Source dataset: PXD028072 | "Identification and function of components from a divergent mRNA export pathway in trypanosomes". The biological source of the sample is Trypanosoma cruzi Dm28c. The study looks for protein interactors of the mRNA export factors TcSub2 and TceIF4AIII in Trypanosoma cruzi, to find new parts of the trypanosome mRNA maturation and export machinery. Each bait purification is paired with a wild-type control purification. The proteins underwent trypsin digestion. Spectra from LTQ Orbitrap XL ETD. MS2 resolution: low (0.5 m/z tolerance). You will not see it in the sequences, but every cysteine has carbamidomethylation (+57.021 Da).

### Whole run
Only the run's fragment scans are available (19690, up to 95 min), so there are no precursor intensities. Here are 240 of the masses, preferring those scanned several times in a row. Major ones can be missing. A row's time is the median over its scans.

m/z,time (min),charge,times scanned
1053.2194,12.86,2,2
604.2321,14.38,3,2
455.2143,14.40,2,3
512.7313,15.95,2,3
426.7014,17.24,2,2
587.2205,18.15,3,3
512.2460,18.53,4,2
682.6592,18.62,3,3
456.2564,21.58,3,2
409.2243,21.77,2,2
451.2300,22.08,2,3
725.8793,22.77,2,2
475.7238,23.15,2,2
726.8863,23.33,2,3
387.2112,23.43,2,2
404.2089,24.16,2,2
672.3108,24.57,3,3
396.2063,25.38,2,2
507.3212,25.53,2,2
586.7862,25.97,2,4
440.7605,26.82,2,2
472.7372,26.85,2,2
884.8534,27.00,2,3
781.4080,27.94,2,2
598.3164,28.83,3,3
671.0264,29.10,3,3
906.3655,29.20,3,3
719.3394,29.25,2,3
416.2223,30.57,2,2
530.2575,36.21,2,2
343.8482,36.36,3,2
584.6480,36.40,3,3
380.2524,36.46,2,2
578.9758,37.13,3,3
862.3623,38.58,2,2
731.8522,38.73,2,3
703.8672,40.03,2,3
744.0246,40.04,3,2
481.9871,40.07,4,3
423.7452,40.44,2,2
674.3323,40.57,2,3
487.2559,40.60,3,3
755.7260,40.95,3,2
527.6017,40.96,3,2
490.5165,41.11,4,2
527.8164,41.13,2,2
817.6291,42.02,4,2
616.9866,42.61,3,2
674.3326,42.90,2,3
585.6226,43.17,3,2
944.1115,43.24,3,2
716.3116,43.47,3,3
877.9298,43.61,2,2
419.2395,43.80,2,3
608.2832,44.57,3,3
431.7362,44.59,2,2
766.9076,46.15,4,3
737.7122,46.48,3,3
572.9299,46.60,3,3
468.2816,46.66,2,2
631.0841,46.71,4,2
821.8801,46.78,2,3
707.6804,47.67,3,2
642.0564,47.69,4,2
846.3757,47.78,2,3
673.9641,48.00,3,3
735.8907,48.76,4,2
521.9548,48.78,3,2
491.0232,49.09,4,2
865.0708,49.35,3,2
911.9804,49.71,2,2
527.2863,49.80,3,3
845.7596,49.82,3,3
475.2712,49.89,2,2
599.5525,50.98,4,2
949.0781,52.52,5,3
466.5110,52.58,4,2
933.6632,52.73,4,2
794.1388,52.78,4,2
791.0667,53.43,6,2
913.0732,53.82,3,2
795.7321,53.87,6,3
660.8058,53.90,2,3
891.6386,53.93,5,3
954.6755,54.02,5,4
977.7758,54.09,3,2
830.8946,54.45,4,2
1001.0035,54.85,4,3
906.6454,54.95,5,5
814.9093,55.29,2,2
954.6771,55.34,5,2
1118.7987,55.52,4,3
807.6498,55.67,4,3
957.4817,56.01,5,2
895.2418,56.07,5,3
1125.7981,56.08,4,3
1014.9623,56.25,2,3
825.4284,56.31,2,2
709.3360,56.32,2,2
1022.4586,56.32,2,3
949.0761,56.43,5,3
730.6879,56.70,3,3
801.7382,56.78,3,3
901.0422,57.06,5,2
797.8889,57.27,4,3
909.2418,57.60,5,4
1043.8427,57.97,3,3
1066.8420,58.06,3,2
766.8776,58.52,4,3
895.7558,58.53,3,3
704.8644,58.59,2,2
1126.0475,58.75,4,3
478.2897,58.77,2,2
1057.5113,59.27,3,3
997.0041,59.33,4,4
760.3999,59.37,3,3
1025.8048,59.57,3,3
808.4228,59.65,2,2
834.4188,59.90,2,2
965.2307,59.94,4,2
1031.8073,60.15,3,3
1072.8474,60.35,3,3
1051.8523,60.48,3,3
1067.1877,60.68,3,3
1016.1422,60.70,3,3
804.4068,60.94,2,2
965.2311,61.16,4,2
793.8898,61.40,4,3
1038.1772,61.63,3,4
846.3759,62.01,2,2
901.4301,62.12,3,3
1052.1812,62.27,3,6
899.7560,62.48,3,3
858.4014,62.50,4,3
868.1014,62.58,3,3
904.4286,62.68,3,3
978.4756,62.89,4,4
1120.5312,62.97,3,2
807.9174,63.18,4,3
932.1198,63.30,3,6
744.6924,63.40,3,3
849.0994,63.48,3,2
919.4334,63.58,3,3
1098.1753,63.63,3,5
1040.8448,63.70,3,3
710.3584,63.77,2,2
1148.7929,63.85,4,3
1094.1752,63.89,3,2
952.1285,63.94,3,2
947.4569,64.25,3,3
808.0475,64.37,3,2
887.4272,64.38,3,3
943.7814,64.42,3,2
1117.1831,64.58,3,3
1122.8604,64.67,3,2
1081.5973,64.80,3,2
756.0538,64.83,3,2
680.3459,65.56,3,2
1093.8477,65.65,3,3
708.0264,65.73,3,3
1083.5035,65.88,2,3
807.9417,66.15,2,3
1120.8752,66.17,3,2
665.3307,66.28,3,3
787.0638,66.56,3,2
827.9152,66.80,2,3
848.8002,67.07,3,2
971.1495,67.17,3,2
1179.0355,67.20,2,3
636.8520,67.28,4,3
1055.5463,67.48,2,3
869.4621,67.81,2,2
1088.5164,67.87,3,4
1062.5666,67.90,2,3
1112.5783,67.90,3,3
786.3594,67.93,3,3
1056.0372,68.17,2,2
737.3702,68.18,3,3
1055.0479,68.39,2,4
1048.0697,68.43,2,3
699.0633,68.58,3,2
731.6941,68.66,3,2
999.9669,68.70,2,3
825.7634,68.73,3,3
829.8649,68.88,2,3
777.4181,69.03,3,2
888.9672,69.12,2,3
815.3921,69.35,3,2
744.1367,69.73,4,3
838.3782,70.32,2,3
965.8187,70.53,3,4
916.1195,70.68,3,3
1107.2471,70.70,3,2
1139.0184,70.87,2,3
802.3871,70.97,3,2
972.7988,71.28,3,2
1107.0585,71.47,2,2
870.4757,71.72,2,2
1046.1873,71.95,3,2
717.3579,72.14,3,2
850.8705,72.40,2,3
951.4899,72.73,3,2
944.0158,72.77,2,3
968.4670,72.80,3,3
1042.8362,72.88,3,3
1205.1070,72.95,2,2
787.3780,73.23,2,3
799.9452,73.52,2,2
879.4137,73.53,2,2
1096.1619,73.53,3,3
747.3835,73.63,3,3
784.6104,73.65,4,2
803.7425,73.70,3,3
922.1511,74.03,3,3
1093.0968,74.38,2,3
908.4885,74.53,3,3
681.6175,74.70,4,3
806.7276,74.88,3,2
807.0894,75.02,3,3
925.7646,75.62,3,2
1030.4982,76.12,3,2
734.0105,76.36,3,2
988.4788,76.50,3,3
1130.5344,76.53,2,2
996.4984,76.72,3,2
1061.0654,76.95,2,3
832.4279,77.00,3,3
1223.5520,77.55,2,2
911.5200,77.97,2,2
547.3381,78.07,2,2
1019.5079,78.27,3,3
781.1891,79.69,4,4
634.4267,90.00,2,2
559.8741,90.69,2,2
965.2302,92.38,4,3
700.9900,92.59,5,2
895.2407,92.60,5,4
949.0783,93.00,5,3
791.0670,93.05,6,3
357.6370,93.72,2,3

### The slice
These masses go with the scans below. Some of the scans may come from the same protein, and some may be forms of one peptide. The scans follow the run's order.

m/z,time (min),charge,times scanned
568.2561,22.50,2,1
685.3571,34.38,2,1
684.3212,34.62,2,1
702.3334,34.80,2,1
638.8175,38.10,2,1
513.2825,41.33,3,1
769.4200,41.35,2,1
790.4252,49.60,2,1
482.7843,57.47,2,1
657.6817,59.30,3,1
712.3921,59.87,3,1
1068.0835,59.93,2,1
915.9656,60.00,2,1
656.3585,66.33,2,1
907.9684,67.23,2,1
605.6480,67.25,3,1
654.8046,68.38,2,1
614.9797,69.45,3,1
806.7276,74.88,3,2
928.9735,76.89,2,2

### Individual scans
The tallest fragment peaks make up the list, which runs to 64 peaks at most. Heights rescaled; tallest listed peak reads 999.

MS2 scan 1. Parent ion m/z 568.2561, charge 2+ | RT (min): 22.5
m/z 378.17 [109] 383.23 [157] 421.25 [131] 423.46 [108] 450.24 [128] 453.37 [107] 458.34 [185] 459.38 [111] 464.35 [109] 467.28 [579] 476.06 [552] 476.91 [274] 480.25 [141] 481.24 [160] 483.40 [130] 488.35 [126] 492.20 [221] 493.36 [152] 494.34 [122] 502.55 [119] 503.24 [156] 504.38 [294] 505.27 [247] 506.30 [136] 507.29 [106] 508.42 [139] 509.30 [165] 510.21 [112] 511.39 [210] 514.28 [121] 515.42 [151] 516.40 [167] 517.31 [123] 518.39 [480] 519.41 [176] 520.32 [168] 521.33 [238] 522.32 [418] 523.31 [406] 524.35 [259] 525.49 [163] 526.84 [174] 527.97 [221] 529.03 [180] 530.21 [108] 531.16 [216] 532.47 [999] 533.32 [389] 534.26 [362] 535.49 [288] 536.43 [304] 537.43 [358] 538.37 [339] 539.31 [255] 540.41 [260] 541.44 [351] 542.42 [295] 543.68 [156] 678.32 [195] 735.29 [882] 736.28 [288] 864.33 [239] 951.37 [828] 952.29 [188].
Proposed peptide: LASEGDANACK, probability 99%
Explained peaks:
| m/z | ion |
|---|---|
| 378.17 | y(3) |
| 492.20 | y(4) |
| 678.32 | y(6) |
| 735.29 | y(7) |
| 864.33 | y(8) |
| 951.37 | y(9) |
| 476.06 | y(9)++ |
| 458.34 | b(5) |
| 383.23 | b(4)-H2O |
| 736.28 | y(7) 13C |
| 952.29 | y(9) 13C |

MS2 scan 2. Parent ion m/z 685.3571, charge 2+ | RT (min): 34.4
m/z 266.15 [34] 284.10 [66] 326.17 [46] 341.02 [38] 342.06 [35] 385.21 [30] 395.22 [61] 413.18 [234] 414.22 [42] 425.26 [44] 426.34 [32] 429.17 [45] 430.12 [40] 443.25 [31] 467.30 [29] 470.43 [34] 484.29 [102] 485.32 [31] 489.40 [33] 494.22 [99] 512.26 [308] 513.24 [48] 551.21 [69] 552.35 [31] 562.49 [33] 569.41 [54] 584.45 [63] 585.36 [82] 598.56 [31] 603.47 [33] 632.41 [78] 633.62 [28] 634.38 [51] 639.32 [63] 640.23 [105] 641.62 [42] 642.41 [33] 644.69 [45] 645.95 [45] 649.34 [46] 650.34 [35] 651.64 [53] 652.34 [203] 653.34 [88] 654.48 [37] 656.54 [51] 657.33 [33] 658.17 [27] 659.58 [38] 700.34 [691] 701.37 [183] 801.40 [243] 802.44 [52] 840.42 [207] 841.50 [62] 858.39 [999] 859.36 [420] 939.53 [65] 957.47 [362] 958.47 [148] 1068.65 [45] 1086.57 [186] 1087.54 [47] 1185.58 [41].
Proposed peptide: SPVEVGTPNSQVR, probability 99%
Explained peaks:
| m/z | ion |
|---|---|
| 489.40 | y(4) |
| 700.34 | y(6) |
| 801.40 | y(7) |
| 858.39 | y(8) |
| 957.47 | y(9) |
| 1086.57 | y(10) |
| 1185.58 | y(11) |
| 284.10 | b(3) |
| 413.18 | b(4) |
| 512.26 | b(5) |
| 569.41 | b(6) |
| 585.36 | y(5)-H2O |
| 840.42 | y(8)-H2O |
| 939.53 | y(9)-H2O |
| 266.15 | b(3)-H2O |
| 395.22 | b(4)-H2O |
| 494.22 | b(5)-H2O |
| 551.21 | b(6)-H2O |
| 652.34 | b(7)-H2O |
| 484.29 | a(5) |
| 414.22 | b(4) 13C |
| 513.24 | b(5) 13C |
| 552.35 | b(6)-H2O 13C |
| 653.34 | b(7)-H2O 13C |
| 701.37 | y(6) 13C |
| 802.44 | y(7) 13C |
| 841.50 | y(8)-H2O 13C |
| 859.36 | y(8) 13C |
| 958.47 | y(9) 13C |
| 1087.54 | y(10) 13C |

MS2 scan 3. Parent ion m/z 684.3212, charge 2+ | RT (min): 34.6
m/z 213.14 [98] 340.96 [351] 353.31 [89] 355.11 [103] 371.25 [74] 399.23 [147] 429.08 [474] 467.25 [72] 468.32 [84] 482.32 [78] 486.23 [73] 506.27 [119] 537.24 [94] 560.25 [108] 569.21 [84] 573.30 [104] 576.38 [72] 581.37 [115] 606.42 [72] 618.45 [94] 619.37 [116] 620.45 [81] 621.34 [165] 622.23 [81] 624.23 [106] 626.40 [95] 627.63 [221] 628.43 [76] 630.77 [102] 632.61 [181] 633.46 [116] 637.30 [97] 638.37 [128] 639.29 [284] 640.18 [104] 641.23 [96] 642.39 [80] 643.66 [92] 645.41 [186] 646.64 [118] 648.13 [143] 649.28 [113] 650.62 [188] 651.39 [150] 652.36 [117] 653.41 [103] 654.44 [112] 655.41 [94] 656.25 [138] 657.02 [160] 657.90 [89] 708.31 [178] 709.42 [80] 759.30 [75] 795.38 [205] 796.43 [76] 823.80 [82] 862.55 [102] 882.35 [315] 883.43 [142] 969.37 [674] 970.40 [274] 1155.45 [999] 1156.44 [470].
Proposed peptide: LVGESSSSDEMVK, probability 99%
Explained peaks:
| m/z | ion |
|---|---|
| 506.27 | y(4) |
| 621.34 | y(5) |
| 708.31 | y(6) |
| 795.38 | y(7) |
| 882.35 | y(8) |
| 969.37 | y(9) |
| 1155.45 | y(11) |
| 213.14 | b(2) |
| 399.23 | b(4) |
| 486.23 | b(5) |
| 573.30 | b(6) |
| 468.32 | b(5)-H2O |
| 371.25 | a(4) |
| 622.23 | y(5) 13C |
| 709.42 | y(6) 13C |
| 796.43 | y(7) 13C |
| 883.43 | y(8) 13C |
| 970.40 | y(9) 13C |
| 1156.44 | y(11) 13C |

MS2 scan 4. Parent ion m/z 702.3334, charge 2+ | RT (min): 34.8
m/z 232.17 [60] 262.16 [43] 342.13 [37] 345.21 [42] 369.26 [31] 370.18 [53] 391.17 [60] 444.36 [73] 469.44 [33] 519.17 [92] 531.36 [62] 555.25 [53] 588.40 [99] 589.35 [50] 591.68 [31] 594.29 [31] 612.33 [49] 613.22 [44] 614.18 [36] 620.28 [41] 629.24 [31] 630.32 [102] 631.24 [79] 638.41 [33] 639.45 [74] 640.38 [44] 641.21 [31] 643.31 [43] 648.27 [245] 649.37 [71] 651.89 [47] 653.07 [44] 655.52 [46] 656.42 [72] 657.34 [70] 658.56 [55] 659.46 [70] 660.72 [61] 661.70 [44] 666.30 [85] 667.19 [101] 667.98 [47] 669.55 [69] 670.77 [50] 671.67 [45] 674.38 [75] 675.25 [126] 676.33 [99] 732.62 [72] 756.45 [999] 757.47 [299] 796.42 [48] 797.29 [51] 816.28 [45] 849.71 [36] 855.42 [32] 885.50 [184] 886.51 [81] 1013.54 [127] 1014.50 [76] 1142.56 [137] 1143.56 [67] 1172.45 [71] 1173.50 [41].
Proposed peptide: TCEQEPAGSVIGR, probability 99%
Explained peaks:
| m/z | ion |
|---|---|
| 232.17 | y(2) |
| 345.21 | y(3) |
| 444.36 | y(4) |
| 531.36 | y(5) |
| 588.40 | y(6) |
| 659.46 | y(7) |
| 756.45 | y(8) |
| 885.50 | y(9) |
| 1013.54 | y(10) |
| 1142.56 | y(11) |
| 651.89 | y(12)++ |
| 262.16 | b(2) |
| 391.17 | b(3) |
| 519.17 | b(4) |
| 648.27 | b(5) |
| 816.28 | b(7) |
| 1172.45 | b(11) |
| 630.32 | b(5)-H2O |
| 855.42 | b(8)-H2O |
| 620.28 | a(5) |
| 589.35 | y(6) 13C |
| 649.37 | b(5) 13C |
| 757.47 | y(8) 13C |
| 886.51 | y(9) 13C |
| 1014.50 | y(10) 13C |
| 1143.56 | y(11) 13C |
| 1173.50 | b(11) 13C |

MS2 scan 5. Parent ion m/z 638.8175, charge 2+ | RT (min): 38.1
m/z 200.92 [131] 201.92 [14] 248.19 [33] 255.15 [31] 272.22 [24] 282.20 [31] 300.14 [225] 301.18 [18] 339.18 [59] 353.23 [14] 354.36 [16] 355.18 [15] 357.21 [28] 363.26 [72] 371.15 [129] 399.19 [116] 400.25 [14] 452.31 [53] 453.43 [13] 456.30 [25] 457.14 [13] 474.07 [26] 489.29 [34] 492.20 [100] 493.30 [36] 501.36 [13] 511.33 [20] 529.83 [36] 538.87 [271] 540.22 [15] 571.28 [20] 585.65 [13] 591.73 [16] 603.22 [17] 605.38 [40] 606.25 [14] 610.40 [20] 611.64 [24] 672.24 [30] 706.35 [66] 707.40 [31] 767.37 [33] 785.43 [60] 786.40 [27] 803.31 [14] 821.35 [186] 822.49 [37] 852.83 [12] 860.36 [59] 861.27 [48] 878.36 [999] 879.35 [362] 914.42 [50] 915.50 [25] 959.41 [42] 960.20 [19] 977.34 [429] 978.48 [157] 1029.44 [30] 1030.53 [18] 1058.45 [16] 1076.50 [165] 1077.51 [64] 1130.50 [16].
Proposed peptide: AEVVGDTLEDTK, probability 99%
Explained peaks:
| m/z | ion |
|---|---|
| 248.19 | y(2) |
| 363.26 | y(3) |
| 492.20 | y(4) |
| 605.38 | y(5) |
| 706.35 | y(6) |
| 821.35 | y(7) |
| 878.36 | y(8) |
| 977.34 | y(9) |
| 489.29 | y(9)++ |
| 1076.50 | y(10) |
| 538.87 | y(10)++ |
| 200.92 | b(2) |
| 300.14 | b(3) |
| 399.19 | b(4) |
| 456.30 | b(5) |
| 571.28 | b(6) |
| 672.24 | b(7) |
| 785.43 | b(8) |
| 914.42 | b(9) |
| 1029.44 | b(10) |
| 1130.50 | b(11) |
| 860.36 | y(8)-H2O |
| 959.41 | y(9)-H2O |
| 282.20 | b(3)-H2O |
| 767.37 | b(8)-H2O |
| 272.22 | a(3) |
| 371.15 | a(4) |
| 400.25 | b(4) 13C |
| 493.30 | y(4) 13C |
| 606.25 | y(5) 13C |
| 707.40 | y(6) 13C |
| 786.40 | b(8) 13C |
| 822.49 | y(7) 13C |
| 879.35 | y(8) 13C |
| 915.50 | b(9) 13C |
| 978.48 | y(9) 13C |
| 1030.53 | b(10) 13C |
| 1077.51 | y(10) 13C |

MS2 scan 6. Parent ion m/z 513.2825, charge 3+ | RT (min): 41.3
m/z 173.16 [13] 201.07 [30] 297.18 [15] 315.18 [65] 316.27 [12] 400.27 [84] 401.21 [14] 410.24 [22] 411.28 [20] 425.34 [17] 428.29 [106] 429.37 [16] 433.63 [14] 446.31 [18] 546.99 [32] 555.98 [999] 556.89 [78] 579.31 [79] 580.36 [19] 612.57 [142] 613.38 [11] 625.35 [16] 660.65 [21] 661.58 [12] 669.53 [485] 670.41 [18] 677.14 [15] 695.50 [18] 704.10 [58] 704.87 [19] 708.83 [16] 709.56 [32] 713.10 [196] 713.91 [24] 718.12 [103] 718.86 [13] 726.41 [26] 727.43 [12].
Proposed peptide: LSNLPTSVTEAHIR, probability 99%
Explained peaks:
| m/z | ion |
|---|---|
| 726.41 | y(6) |
| 555.98 | y(10)++ |
| 612.57 | y(11)++ |
| 669.53 | y(12)++ |
| 713.10 | y(13)++ |
| 201.07 | b(2) |
| 315.18 | b(3) |
| 428.29 | b(4) |
| 546.99 | y(10)-H2O++ |
| 704.10 | y(13)-H2O++ |
| 410.24 | b(4)-H2O |
| 400.27 | a(4) |
| 429.37 | b(4) 13C |
| 727.43 | y(6) 13C |

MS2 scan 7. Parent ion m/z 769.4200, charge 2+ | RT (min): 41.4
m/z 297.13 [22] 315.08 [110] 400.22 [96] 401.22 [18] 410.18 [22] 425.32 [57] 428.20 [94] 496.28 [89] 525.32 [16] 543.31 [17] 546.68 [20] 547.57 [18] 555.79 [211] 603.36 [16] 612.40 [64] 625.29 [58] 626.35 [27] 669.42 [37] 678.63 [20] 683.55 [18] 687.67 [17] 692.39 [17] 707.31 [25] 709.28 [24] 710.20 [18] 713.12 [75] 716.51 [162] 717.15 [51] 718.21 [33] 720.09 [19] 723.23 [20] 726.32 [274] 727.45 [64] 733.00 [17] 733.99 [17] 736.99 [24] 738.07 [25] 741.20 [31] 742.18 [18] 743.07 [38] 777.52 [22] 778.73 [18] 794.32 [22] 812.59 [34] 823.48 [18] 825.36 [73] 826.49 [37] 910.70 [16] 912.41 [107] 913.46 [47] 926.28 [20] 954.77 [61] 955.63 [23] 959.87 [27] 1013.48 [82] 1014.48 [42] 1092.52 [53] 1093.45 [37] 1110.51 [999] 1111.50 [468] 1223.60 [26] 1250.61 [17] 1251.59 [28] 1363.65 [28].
The same neutral mass as scan 6, in a different charge state and at about the same time. Recurring here: scan 6's b(3), b(4), y(6), y(10)++, y(11)++ and y(12)++.
Proposed peptide: LSNLPTSVTEAHIR, probability 99%
Explained peaks:
| m/z | ion |
|---|---|
| 425.32 | y(3) |
| 496.28 | y(4) |
| 625.29 | y(5) |
| 726.32 | y(6) |
| 825.36 | y(7) |
| 912.41 | y(8) |
| 1013.48 | y(9) |
| 1110.51 | y(10) |
| 555.79 | y(10)++ |
| 1223.60 | y(11) |
| 612.40 | y(11)++ |
| 669.42 | y(12)++ |
| 315.08 | b(3) |
| 428.20 | b(4) |
| 913.46 | b(9) |
| 1250.61 | b(12) |
| 1363.65 | b(13) |
| 709.28 | y(6)-NH3 |
| 1092.52 | y(10)-H2O |
| 297.13 | b(3)-H2O |
| 410.18 | b(4)-H2O |
| 794.32 | b(8)-H2O |
| 400.22 | a(4) |
| 727.45 | y(6) 13C |
| 826.49 | y(7) 13C |
| 1111.50 | y(10) 13C |

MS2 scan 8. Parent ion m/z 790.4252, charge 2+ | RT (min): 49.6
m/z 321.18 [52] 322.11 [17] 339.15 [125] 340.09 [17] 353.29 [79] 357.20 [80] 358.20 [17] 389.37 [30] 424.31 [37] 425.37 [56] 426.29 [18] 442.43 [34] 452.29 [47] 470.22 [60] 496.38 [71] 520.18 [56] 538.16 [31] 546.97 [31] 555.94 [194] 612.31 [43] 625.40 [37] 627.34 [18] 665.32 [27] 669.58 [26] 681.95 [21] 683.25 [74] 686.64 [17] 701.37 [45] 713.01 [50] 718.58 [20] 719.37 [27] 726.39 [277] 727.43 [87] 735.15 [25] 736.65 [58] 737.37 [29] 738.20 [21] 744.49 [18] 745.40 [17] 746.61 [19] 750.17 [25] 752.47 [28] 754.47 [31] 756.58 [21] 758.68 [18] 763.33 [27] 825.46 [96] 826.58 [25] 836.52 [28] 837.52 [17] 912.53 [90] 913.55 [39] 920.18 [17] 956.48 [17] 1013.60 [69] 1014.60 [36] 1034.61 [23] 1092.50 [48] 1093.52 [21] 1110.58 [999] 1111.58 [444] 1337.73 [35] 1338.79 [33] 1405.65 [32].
Compared with scan 6, the neutral mass is about 42.01 Da heavier. The peaks in common include scan 6's y(6), y(10)++, y(12)++ and y(13)++. Shifted by that mass: scan 6's b(3) to 357.20, b(4) to 470.22.
Proposed peptide: [Acetyl]-LSNLPTSVTEAHIR, probability 85%
Explained peaks:
| m/z | ion |
|---|---|
| 425.37 | y(3) |
| 496.38 | y(4) |
| 625.40 | y(5) |
| 726.39 | y(6) |
| 825.46 | y(7) |
| 912.53 | y(8) |
| 1013.60 | y(9) |
| 1110.58 | y(10) |
| 555.94 | y(10)++ |
| 1337.73 | y(12) |
| 669.58 | y(12)++ |
| 713.01 | y(13)++ |
| 357.20 | b(3) |
| 470.22 | b(4) |
| 1405.65 | b(13) |
| 339.15 | b(3)-H2O |
| 452.29 | b(4)-H2O |
| 737.37 | b(7)-H2O |
| 836.52 | b(8)-H2O |
| 442.43 | a(4) |
| 358.20 | b(3) 13C |
| 426.29 | y(3) 13C |
| 727.43 | y(6) 13C |
| 913.55 | y(8) 13C |
| 1014.60 | y(9) 13C |
| 1111.58 | y(10) 13C |
| 1338.79 | y(12) 13C |

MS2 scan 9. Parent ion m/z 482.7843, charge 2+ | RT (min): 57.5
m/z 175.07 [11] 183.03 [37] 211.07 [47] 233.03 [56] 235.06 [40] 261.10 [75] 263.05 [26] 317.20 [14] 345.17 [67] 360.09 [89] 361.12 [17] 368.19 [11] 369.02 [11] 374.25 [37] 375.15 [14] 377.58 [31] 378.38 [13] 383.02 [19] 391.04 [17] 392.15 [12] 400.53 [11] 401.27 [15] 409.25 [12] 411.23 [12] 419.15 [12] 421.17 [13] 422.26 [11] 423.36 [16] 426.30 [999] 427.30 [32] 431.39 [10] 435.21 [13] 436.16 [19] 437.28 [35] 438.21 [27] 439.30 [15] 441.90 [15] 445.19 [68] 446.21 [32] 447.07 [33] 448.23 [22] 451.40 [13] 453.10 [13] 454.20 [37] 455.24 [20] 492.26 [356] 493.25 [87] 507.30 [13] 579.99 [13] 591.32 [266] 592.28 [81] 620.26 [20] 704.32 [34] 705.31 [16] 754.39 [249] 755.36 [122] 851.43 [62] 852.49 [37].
Proposed peptide: LPYVFGLR, probability 99%
Explained peaks:
| m/z | ion |
|---|---|
| 345.17 | y(3) |
| 492.26 | y(4) |
| 591.32 | y(5) |
| 754.39 | y(6) |
| 851.43 | y(7) |
| 426.30 | y(7)++ |
| 211.07 | b(2) |
| 374.25 | b(3) |
| 183.03 | a(2) |
| 445.19 | a(4) |
| 375.15 | b(3) 13C |
| 493.25 | y(4) 13C |
| 592.28 | y(5) 13C |
| 755.36 | y(6) 13C |
| 852.49 | y(7) 13C |

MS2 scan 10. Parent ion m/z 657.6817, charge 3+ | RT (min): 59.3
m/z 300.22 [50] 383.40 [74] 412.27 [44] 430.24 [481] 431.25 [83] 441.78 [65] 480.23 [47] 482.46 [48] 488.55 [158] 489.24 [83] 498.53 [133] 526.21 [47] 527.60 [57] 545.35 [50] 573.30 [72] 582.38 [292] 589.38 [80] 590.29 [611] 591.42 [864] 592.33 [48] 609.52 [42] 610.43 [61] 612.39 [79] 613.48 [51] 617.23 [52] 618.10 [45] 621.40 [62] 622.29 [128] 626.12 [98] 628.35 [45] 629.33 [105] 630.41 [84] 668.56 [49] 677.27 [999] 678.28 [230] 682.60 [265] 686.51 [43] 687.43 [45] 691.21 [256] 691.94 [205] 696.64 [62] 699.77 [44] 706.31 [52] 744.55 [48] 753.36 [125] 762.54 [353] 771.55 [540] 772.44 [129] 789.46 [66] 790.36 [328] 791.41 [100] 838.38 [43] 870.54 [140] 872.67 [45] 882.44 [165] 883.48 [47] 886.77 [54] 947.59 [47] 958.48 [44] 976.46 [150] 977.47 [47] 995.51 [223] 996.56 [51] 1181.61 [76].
Proposed peptide: RVTMPTPVLWLSCPTGR, probability 99%
Explained peaks:
| m/z | ion |
|---|---|
| 430.24 | y(4) |
| 590.29 | y(5) |
| 677.27 | y(6) |
| 790.36 | y(7) |
| 976.46 | y(8) |
| 488.55 | y(8)++ |
| 545.35 | y(9)++ |
| 882.44 | b(8) |
| 441.78 | b(8)++ |
| 995.51 | b(9) |
| 498.53 | b(9)++ |
| 1181.61 | b(10) |
| 591.42 | b(10)++ |
| 691.21 | b(12)++ |
| 771.55 | b(13)++ |
| 870.54 | b(15)++ |
| 412.27 | y(4)-H2O |
| 573.30 | y(5)-NH3 |
| 958.48 | y(8)-H2O |
| 582.38 | b(10)-H2O++ |
| 682.60 | b(12)-H2O++ |
| 762.54 | b(13)-H2O++ |
| 431.25 | y(4) 13C |
| 678.28 | y(6) 13C |
| 791.41 | y(7) 13C |
| 883.48 | b(8) 13C |
| 977.47 | y(8) 13C |
| 996.56 | b(9) 13C |

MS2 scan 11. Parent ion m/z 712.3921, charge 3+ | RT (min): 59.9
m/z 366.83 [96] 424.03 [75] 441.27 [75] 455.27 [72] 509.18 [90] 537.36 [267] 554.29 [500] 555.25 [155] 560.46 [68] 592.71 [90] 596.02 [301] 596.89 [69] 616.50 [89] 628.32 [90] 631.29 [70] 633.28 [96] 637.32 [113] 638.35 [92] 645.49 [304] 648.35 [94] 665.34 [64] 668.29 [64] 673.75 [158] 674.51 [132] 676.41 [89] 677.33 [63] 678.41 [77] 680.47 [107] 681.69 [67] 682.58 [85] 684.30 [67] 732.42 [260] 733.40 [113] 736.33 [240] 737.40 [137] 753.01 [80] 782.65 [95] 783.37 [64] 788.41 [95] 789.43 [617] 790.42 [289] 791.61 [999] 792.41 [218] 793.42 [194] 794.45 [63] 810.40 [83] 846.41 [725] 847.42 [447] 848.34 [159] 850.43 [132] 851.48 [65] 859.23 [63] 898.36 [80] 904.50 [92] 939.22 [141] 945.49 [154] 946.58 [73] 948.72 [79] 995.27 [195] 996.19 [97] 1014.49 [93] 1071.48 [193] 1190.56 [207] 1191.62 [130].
Proposed peptide: AGVINVPGPVTGGAVGGPFNNLK, probability 90%
Explained peaks:
| m/z | ion |
|---|---|
| 732.42 | y(6) |
| 366.83 | y(6)++ |
| 789.43 | y(7) |
| 846.41 | y(8) |
| 945.49 | y(9) |
| 616.50 | y(13)++ |
| 791.61 | y(17)++ |
| 455.27 | b(5) |
| 554.29 | b(6) |
| 904.50 | b(10) |
| 560.46 | b(13)++ |
| 1190.56 | b(14) |
| 596.02 | b(14)++ |
| 645.49 | b(15)++ |
| 673.75 | b(16)++ |
| 633.28 | b(7)-H2O |
| 788.41 | b(9)-NH3 |
| 537.36 | y(11)++ or b(6)-NH3 |
| 995.27 | b(22)++ or y(21)-H2O++ |
| 555.25 | b(6) 13C |
| 733.40 | y(6) 13C |
| 790.42 | y(7) 13C |
| 847.42 | y(8) 13C |
| 946.58 | y(9) 13C |
| 1191.62 | b(14) 13C |

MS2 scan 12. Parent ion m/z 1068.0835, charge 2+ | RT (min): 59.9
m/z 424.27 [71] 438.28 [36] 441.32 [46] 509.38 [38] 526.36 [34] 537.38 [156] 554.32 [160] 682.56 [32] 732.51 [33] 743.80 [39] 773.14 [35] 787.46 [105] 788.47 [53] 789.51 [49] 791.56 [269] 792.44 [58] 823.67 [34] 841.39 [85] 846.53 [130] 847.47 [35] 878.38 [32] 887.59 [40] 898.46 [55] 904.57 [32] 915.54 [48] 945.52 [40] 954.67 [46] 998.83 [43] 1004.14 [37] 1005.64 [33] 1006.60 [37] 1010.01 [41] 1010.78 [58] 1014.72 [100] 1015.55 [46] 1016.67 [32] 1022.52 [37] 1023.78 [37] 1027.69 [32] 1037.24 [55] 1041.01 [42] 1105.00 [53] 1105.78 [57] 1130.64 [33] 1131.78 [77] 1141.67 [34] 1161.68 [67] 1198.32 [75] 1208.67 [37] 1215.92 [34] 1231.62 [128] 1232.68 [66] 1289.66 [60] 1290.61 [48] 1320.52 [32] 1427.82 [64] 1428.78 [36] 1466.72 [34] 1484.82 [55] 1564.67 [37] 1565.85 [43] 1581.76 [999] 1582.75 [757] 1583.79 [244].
Same neutral mass as scan 11, in a different charge state and at about the same time. The peaks in common include that scan's b(6), b(10), y(6), y(8), y(9) and y(17)++.
Proposed peptide: AGVINVPGPVTGGAVGGPFNNLK, probability 99%
Explained peaks:
| m/z | ion |
|---|---|
| 732.51 | y(6) |
| 846.53 | y(8) |
| 945.52 | y(9) |
| 1130.64 | y(12) |
| 1231.62 | y(13) |
| 1427.82 | y(15) |
| 1484.82 | y(16) |
| 1581.76 | y(17) |
| 791.56 | y(17)++ |
| 841.39 | y(18)++ |
| 954.67 | y(20)++ |
| 1004.14 | y(21)++ |
| 554.32 | b(6) |
| 904.57 | b(10) |
| 1005.64 | b(11) |
| 1289.66 | b(15) |
| 1466.72 | y(16)-H2O |
| 438.28 | b(5)-NH3 |
| 787.46 | b(9)-H2O |
| 887.59 | b(10)-NH3 |
| 526.36 | a(6) |
| 537.38 | b(6)-NH3 or y(11)++ |
| 847.47 | y(8) 13C |
| 1232.68 | y(13) 13C |
| 1290.61 | b(15) 13C |
| 1428.78 | y(15) 13C |
| 1582.75 | y(17) 13C |

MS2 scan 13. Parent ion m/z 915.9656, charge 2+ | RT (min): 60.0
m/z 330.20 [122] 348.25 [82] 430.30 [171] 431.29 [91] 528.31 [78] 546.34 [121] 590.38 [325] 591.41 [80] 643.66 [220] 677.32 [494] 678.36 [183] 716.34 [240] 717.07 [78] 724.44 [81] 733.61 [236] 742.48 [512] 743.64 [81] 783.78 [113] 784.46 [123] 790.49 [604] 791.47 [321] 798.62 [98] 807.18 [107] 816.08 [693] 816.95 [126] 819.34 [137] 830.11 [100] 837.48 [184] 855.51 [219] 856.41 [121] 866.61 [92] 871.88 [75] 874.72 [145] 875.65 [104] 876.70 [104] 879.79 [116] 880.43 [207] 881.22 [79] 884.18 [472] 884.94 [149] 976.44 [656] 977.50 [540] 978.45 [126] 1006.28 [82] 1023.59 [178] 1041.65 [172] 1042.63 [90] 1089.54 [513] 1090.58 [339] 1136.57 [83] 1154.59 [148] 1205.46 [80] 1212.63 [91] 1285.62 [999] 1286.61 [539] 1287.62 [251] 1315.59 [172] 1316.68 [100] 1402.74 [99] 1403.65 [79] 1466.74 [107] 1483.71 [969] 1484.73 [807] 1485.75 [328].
Compared with scan 10, the neutral mass is about 140.11 Da lighter. Shared peaks include that scan's y(4), y(5), y(6), y(7) and y(8). Moved by the same mass: that scan's b(8) to 742.48 (b(7) here), b(9) to 855.51 (b(8) here), b(10) to 1041.65 (b(9) here).
Proposed peptide: VTM[Oxidation]PTPVLWLSCPTGR, probability 99%
Explained peaks:
| m/z | ion |
|---|---|
| 430.30 | y(4) |
| 590.38 | y(5) |
| 677.32 | y(6) |
| 790.49 | y(7) |
| 976.44 | y(8) |
| 1089.54 | y(9) |
| 1285.62 | y(11) |
| 1483.71 | y(13) |
| 816.08 | y(14)++ |
| 866.61 | y(15)++ |
| 348.25 | b(3) |
| 546.34 | b(5) |
| 742.48 | b(7) |
| 855.51 | b(8) |
| 1041.65 | b(9) |
| 1154.59 | b(10) |
| 1466.74 | y(13)-NH3 |
| 330.20 | b(3)-H2O |
| 528.31 | b(5)-H2O |
| 724.44 | b(7)-H2O |
| 837.48 | b(8)-H2O |
| 1023.59 | b(9)-H2O |
| 1136.57 | b(10)-H2O |
| 591.41 | y(5) 13C |
| 678.36 | y(6) 13C |
| 743.64 | b(7) 13C |
| 791.47 | y(7) 13C |
| 856.41 | b(8) 13C |
| 1042.63 | b(9) 13C |
| 1090.58 | y(9) 13C |
| 1286.61 | y(11) 13C |
| 1484.73 | y(13) 13C |

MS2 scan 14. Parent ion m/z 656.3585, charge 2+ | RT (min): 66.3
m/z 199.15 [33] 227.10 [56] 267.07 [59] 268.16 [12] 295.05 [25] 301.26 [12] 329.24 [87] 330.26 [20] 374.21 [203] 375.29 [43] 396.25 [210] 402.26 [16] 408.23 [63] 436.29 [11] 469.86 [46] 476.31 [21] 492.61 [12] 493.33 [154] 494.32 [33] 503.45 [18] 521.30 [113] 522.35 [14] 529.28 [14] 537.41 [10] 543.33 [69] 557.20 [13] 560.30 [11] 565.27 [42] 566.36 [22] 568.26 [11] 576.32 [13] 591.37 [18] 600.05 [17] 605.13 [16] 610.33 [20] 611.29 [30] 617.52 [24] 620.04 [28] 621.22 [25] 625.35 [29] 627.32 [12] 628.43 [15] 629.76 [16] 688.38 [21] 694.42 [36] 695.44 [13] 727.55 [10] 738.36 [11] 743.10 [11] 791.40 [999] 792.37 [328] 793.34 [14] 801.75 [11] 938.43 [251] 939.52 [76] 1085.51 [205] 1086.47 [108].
Proposed peptide: LLFFPEYNLR, probability 99%
Explained peaks:
| m/z | ion |
|---|---|
| 402.26 | y(3) |
| 565.27 | y(4) |
| 694.42 | y(5) |
| 791.40 | y(6) |
| 396.25 | y(6)++ |
| 938.43 | y(7) |
| 469.86 | y(7)++ |
| 1085.51 | y(8) |
| 543.33 | y(8)++ |
| 227.10 | b(2) |
| 374.21 | b(3) |
| 521.30 | b(4) |
| 199.15 | a(2) |
| 493.33 | a(4) |
| 375.29 | b(3) 13C |
| 522.35 | b(4) 13C |
| 695.44 | y(5) 13C |
| 792.37 | y(6) 13C |
| 939.52 | y(7) 13C |
| 1086.47 | y(8) 13C |

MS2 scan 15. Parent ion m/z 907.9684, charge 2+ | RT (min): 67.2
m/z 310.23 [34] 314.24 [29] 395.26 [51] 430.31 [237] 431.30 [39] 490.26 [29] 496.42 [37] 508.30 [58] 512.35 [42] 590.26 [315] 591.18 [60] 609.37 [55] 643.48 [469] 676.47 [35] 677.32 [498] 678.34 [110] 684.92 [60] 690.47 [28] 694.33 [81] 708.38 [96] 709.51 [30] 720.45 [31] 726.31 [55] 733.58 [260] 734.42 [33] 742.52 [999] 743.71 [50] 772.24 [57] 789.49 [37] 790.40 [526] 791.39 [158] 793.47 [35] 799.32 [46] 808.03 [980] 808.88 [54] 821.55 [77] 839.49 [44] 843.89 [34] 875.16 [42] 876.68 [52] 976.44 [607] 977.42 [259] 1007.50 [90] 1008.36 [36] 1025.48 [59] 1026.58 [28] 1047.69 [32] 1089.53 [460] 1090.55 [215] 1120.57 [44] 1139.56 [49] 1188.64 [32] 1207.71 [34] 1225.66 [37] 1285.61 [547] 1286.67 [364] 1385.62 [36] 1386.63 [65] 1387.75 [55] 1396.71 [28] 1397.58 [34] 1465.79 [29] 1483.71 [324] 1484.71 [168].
Relative to scan 13, this peptide measures about 15.99 Da lighter. The peaks in common include that scan's y(4), y(5), y(6), y(7), y(8), y(9), y(11) and y(13). Shifted by that mass, divided by the ion's charge: scan 13's b(7) to 726.31, b(8) to 839.49, b(9) to 1025.48, y(14)++ to 808.03.
Proposed peptide: VTMPTPVLWLSCPTGR, probability 99%
Explained peaks:
| m/z | ion |
|---|---|
| 430.31 | y(4) |
| 590.26 | y(5) |
| 677.32 | y(6) |
| 790.40 | y(7) |
| 976.44 | y(8) |
| 1089.53 | y(9) |
| 1188.64 | y(10) |
| 1285.61 | y(11) |
| 643.48 | y(11)++ |
| 1386.63 | y(12) |
| 694.33 | y(12)++ |
| 1483.71 | y(13) |
| 742.52 | y(13)++ |
| 808.03 | y(14)++ |
| 726.31 | b(7) |
| 839.49 | b(8) |
| 1025.48 | b(9) |
| 1225.66 | b(11) |
| 1385.62 | b(12) |
| 1465.79 | y(13)-H2O |
| 733.58 | y(13)-H2O++ |
| 314.24 | b(3)-H2O |
| 512.35 | b(5)-H2O |
| 609.37 | b(6)-H2O |
| 708.38 | b(7)-H2O |
| 821.55 | b(8)-H2O |
| 1007.50 | b(9)-H2O |
| 1120.57 | b(10)-H2O |
| 1207.71 | b(11)-H2O |
| 431.30 | y(4) 13C |
| 591.18 | y(5) 13C |
| 678.34 | y(6) 13C |
| 709.51 | b(7)-H2O 13C |
| 791.39 | y(7) 13C |
| 977.42 | y(8) 13C |
| 1008.36 | b(9)-H2O 13C |
| 1026.58 | b(9) 13C |
| 1090.55 | y(9) 13C |
| 1286.67 | y(11) 13C |
| 1387.75 | y(12) 13C |
| 1484.71 | y(13) 13C |

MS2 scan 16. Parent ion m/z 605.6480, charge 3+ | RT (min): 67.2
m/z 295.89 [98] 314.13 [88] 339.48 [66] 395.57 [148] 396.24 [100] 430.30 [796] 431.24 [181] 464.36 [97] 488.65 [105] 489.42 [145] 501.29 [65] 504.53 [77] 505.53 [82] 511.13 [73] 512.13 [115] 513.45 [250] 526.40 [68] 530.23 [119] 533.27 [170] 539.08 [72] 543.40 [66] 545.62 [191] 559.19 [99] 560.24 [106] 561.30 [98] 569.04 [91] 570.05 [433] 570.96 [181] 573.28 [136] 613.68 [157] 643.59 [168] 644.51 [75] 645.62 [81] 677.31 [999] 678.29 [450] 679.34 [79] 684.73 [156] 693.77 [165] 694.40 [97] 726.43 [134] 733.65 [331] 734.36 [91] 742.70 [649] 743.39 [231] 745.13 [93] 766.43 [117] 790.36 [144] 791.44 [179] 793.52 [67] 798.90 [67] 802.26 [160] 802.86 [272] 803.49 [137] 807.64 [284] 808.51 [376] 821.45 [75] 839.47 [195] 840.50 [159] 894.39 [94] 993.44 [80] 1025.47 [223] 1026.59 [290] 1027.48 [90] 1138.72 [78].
The same neutral mass as scan 15, at another charge and at about the same time. Shared peaks include scan 15's b(7), b(8), b(9), y(4), y(6), y(7), y(11)++ and y(13)++.
Proposed peptide: VTMPTPVLWLSCPTGR, probability 99%
Explained peaks:
| m/z | ion |
|---|---|
| 430.30 | y(4) |
| 295.89 | y(5)++ |
| 677.31 | y(6) |
| 339.48 | y(6)++ |
| 790.36 | y(7) |
| 488.65 | y(8)++ |
| 545.62 | y(9)++ |
| 643.59 | y(11)++ |
| 742.70 | y(13)++ |
| 530.23 | b(5) |
| 726.43 | b(7) |
| 839.47 | b(8) |
| 1025.47 | b(9) |
| 513.45 | b(9)++ |
| 1138.72 | b(10) |
| 570.05 | b(10)++ |
| 613.68 | b(11)++ |
| 573.28 | y(5)-NH3 |
| 798.90 | y(14)-H2O++ |
| 504.53 | b(9)-H2O++ |
| 314.13 | b(3)-H2O or b(6)++ |
| 693.77 | y(12)++ or b(12)++ |
| 431.24 | y(4) 13C |
| 678.29 | y(6) 13C |

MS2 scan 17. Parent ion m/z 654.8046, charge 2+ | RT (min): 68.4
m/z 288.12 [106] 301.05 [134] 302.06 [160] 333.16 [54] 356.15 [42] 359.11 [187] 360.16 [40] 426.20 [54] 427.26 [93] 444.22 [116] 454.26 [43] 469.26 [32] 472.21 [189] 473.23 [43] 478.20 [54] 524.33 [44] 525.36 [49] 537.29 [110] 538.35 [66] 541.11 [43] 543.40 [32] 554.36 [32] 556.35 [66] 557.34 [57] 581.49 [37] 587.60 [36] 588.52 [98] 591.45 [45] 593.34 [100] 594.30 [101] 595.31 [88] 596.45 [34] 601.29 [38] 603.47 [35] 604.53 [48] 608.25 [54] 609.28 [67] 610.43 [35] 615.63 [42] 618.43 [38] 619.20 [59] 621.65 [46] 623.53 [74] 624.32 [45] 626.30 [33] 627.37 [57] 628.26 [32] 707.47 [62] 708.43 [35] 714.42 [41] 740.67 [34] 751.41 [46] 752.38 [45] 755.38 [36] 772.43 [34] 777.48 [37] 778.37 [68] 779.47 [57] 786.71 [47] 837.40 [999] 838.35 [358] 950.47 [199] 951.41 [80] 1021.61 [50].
Proposed peptide: DGDAIWNGFWK, probability 98%
Explained peaks:
| m/z | ion |
|---|---|
| 333.16 | y(2) |
| 537.29 | y(4) |
| 837.40 | y(6) |
| 950.47 | y(7) |
| 1021.61 | y(8) |
| 288.12 | b(3) |
| 359.11 | b(4) |
| 472.21 | b(5) |
| 772.43 | b(7) |
| 588.52 | y(10)-H2O++ |
| 454.26 | b(5)-H2O |
| 755.38 | b(7)-NH3 |
| 444.22 | a(5) |
| 360.16 | b(4) 13C |
| 473.23 | b(5) 13C |
| 838.35 | y(6) 13C |
| 951.41 | y(7) 13C |

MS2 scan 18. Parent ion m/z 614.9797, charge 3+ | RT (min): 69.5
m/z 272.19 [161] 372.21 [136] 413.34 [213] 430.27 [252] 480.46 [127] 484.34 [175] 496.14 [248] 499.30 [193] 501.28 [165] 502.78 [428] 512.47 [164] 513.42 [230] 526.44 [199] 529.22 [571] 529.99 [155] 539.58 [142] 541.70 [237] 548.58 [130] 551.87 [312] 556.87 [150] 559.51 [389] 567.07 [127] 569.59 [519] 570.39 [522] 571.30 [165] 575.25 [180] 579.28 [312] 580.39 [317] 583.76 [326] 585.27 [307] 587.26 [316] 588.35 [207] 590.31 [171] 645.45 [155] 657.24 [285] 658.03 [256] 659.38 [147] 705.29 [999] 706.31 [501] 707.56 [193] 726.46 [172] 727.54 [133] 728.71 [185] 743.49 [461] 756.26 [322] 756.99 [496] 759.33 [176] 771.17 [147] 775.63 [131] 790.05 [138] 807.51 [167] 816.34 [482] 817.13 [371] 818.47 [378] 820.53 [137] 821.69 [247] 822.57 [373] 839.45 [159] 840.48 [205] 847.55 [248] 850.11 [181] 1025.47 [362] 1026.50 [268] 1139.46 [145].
Against scan 15, the neutral mass is about 28.00 Da heavier. Shared peaks include scan 15's b(7), b(8), b(9), y(4) and y(5). Shifted by that mass, divided by the ion's charge: that scan's y(6) to 705.29, y(7) to 818.47, y(11)++ to 657.24.
Proposed peptide: VTMPTPVLWLS[Formyl]CPTGR, probability 90%
Explained peaks:
| m/z | ion |
|---|---|
| 430.27 | y(4) |
| 590.31 | y(5) |
| 705.29 | y(6) |
| 818.47 | y(7) |
| 502.78 | y(8)++ |
| 559.51 | y(9)++ |
| 657.24 | y(11)++ |
| 726.46 | b(7) |
| 839.45 | b(8) |
| 1025.47 | b(9) |
| 513.42 | b(9)++ |
| 569.59 | b(10)++ |
| 707.56 | b(12)++ |
| 756.26 | y(13)++ or b(13)++ |
| 706.31 | y(6) 13C |
| 1026.50 | b(9) 13C |

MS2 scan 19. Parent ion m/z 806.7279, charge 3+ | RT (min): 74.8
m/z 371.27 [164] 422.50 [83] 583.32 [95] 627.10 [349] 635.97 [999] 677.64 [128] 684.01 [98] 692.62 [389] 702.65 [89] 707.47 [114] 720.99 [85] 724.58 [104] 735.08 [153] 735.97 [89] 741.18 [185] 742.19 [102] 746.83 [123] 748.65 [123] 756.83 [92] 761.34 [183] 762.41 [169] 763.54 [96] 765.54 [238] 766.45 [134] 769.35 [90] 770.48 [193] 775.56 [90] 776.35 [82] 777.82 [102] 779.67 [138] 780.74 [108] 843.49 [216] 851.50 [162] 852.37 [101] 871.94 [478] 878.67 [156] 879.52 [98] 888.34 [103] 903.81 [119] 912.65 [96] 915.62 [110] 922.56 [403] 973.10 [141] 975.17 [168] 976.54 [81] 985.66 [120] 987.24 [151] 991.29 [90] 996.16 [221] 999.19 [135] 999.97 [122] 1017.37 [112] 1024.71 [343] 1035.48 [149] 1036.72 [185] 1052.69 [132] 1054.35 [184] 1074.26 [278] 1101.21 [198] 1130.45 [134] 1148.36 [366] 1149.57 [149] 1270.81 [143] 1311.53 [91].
Proposed peptide: ETSMFYEFLPENSPYLVVPR, probability 90%
Explained peaks:
| m/z | ion |
|---|---|
| 371.27 | y(3) |
| 583.32 | y(5) |
| 843.49 | y(7) |
| 1270.81 | y(11) |
| 635.97 | y(11)++ |
| 692.62 | y(12)++ |
| 985.66 | y(16)++ |
| 888.34 | b(7) |
| 1035.48 | b(8) |
| 1148.36 | b(9) |
| 975.17 | b(16)++ |
| 1024.71 | b(17)++ |
| 1074.26 | b(18)++ |
| 627.10 | y(11)-H2O++ |
| 741.18 | b(6)-H2O |
| 1017.37 | b(8)-H2O |
| 1130.45 | b(9)-H2O |
| 742.19 | b(6)-H2O 13C |

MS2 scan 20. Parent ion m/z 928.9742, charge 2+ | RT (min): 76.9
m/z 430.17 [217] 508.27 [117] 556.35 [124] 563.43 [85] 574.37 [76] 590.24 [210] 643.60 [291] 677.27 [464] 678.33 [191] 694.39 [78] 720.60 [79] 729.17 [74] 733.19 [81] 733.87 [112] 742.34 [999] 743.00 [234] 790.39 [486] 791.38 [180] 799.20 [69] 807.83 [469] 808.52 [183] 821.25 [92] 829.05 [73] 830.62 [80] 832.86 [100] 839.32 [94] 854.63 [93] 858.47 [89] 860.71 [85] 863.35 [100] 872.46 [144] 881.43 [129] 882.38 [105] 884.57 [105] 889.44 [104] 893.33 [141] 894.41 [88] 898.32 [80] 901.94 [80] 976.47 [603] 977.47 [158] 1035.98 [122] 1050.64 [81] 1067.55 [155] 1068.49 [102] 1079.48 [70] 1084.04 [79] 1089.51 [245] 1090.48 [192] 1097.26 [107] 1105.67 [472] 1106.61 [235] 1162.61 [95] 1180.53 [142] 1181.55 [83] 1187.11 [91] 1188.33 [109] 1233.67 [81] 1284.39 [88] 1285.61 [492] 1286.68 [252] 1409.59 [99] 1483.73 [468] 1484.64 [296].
Compared with scan 15, the neutral mass is about 42.01 Da heavier. Shared peaks include that scan's y(7), y(8), y(9), y(11), y(11)++, y(13), y(13)++ and y(14)++. Moved by the same mass: scan 15's b(8) to 881.43, b(9) to 1067.55.
Proposed peptide: [Acetyl]-VTMPTPVLWLSCPTGR, probability 80%
Explained peaks:
| m/z | ion |
|---|---|
| 430.17 | y(4) |
| 590.24 | y(5) |
| 677.27 | y(6) |
| 790.39 | y(7) |
| 976.47 | y(8) |
| 1089.51 | y(9) |
| 1285.61 | y(11) |
| 643.60 | y(11)++ |
| 1483.73 | y(13) |
| 742.34 | y(13)++ |
| 807.83 | y(14)++ |
| 858.47 | y(15)++ |
| 881.43 | b(8) |
| 1067.55 | b(9) |
| 1180.53 | b(10) |
| 863.35 | b(8)-H2O |
| 1162.61 | b(10)-H2O |
| 1409.59 | b(12)-H2O |
| 678.33 | y(6) 13C |
| 791.38 | y(7) 13C |
| 977.47 | y(8) 13C |
| 1068.49 | b(9) 13C |
| 1090.48 | y(9) 13C |
| 1181.55 | b(10) 13C |
| 1286.68 | y(11) 13C |
| 1484.64 | y(13) 13C |

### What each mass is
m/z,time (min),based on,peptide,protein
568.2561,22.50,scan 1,LASEGDANACK,Glucokinase (V5BBU8)
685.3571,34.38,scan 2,SPVEVGTPNSQVR,Calpain-like cysteine peptidase (V5BEL3)
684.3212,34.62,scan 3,LVGESSSSDEMVK,Calpain-like cysteine peptidase (V5BEL3)
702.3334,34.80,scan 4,TCEQEPAGSVIGR,Glucokinase (V5BBU8)
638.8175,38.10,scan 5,AEVVGDTLEDTK,RRM domain-containing protein (V5B9F2)
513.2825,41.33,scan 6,LSNLPTSVTEAHIR,RRM domain-containing protein (V5B9F2)
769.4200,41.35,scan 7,LSNLPTSVTEAHIR,RRM domain-containing protein (V5B9F2)
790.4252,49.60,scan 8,[Acetyl]-LSNLPTSVTEAHIR,RRM domain-containing protein (V5B9F2)
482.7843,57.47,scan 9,LPYVFGLR,Calpain-like cysteine peptidase (V5BEL3)
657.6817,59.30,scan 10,RVTMPTPVLWLSCPTGR,RRM domain-containing protein (V5B9F2)
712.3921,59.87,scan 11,AGVINVPGPVTGGAVGGPFNNLK,Glucokinase (V5BBU8)
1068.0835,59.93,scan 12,AGVINVPGPVTGGAVGGPFNNLK,Glucokinase (V5BBU8)
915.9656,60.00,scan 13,VTM[Oxidation]PTPVLWLSCPTGR,RRM domain-containing protein (V5B9F2)
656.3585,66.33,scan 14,LLFFPEYNLR,Calpain-like cysteine peptidase (V5BEL3)
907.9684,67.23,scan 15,VTMPTPVLWLSCPTGR,RRM domain-containing protein (V5B9F2)
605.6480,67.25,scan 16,VTMPTPVLWLSCPTGR,RRM domain-containing protein (V5B9F2)
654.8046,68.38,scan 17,DGDAIWNGFWK,Calpain-like cysteine peptidase (V5BEL3)
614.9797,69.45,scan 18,VTMPTPVLWLS[Formyl]CPTGR,RRM domain-containing protein (V5B9F2)
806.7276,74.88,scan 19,ETSMFYEFLPENSPYLVVPR,Calpain-like cysteine peptidase (V5BEL3)
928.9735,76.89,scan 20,[Acetyl]-VTMPTPVLWLSCPTGR (uncertain),"RRM domain-containing protein (V5B9F2), if the peptide is right"

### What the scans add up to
- Scans 1, 4, 11 and 12: 3 peptides of Glucokinase (TCDM_06590, V5BBU8). These scans cover residues 86-108, 163-175 and 267-277 of its 376 residues.
- Scans 2, 3, 9, 14, 17 and 19: 6 peptides of Calpain-like cysteine peptidase (TCDM_09423, V5BEL3). These scans cover residues 165-177, 429-438, 449-459, 594-613 and 621-641 of its 692 residues.
- Scans 5, 6, 7, 8, 10, 13, 15, 16 and 18: 4 peptides of RRM domain-containing protein (TCDM_01339, V5B9F2). These scans cover residues 62-75 and 86-114 of its 277 residues. Scan 20 may belong here too.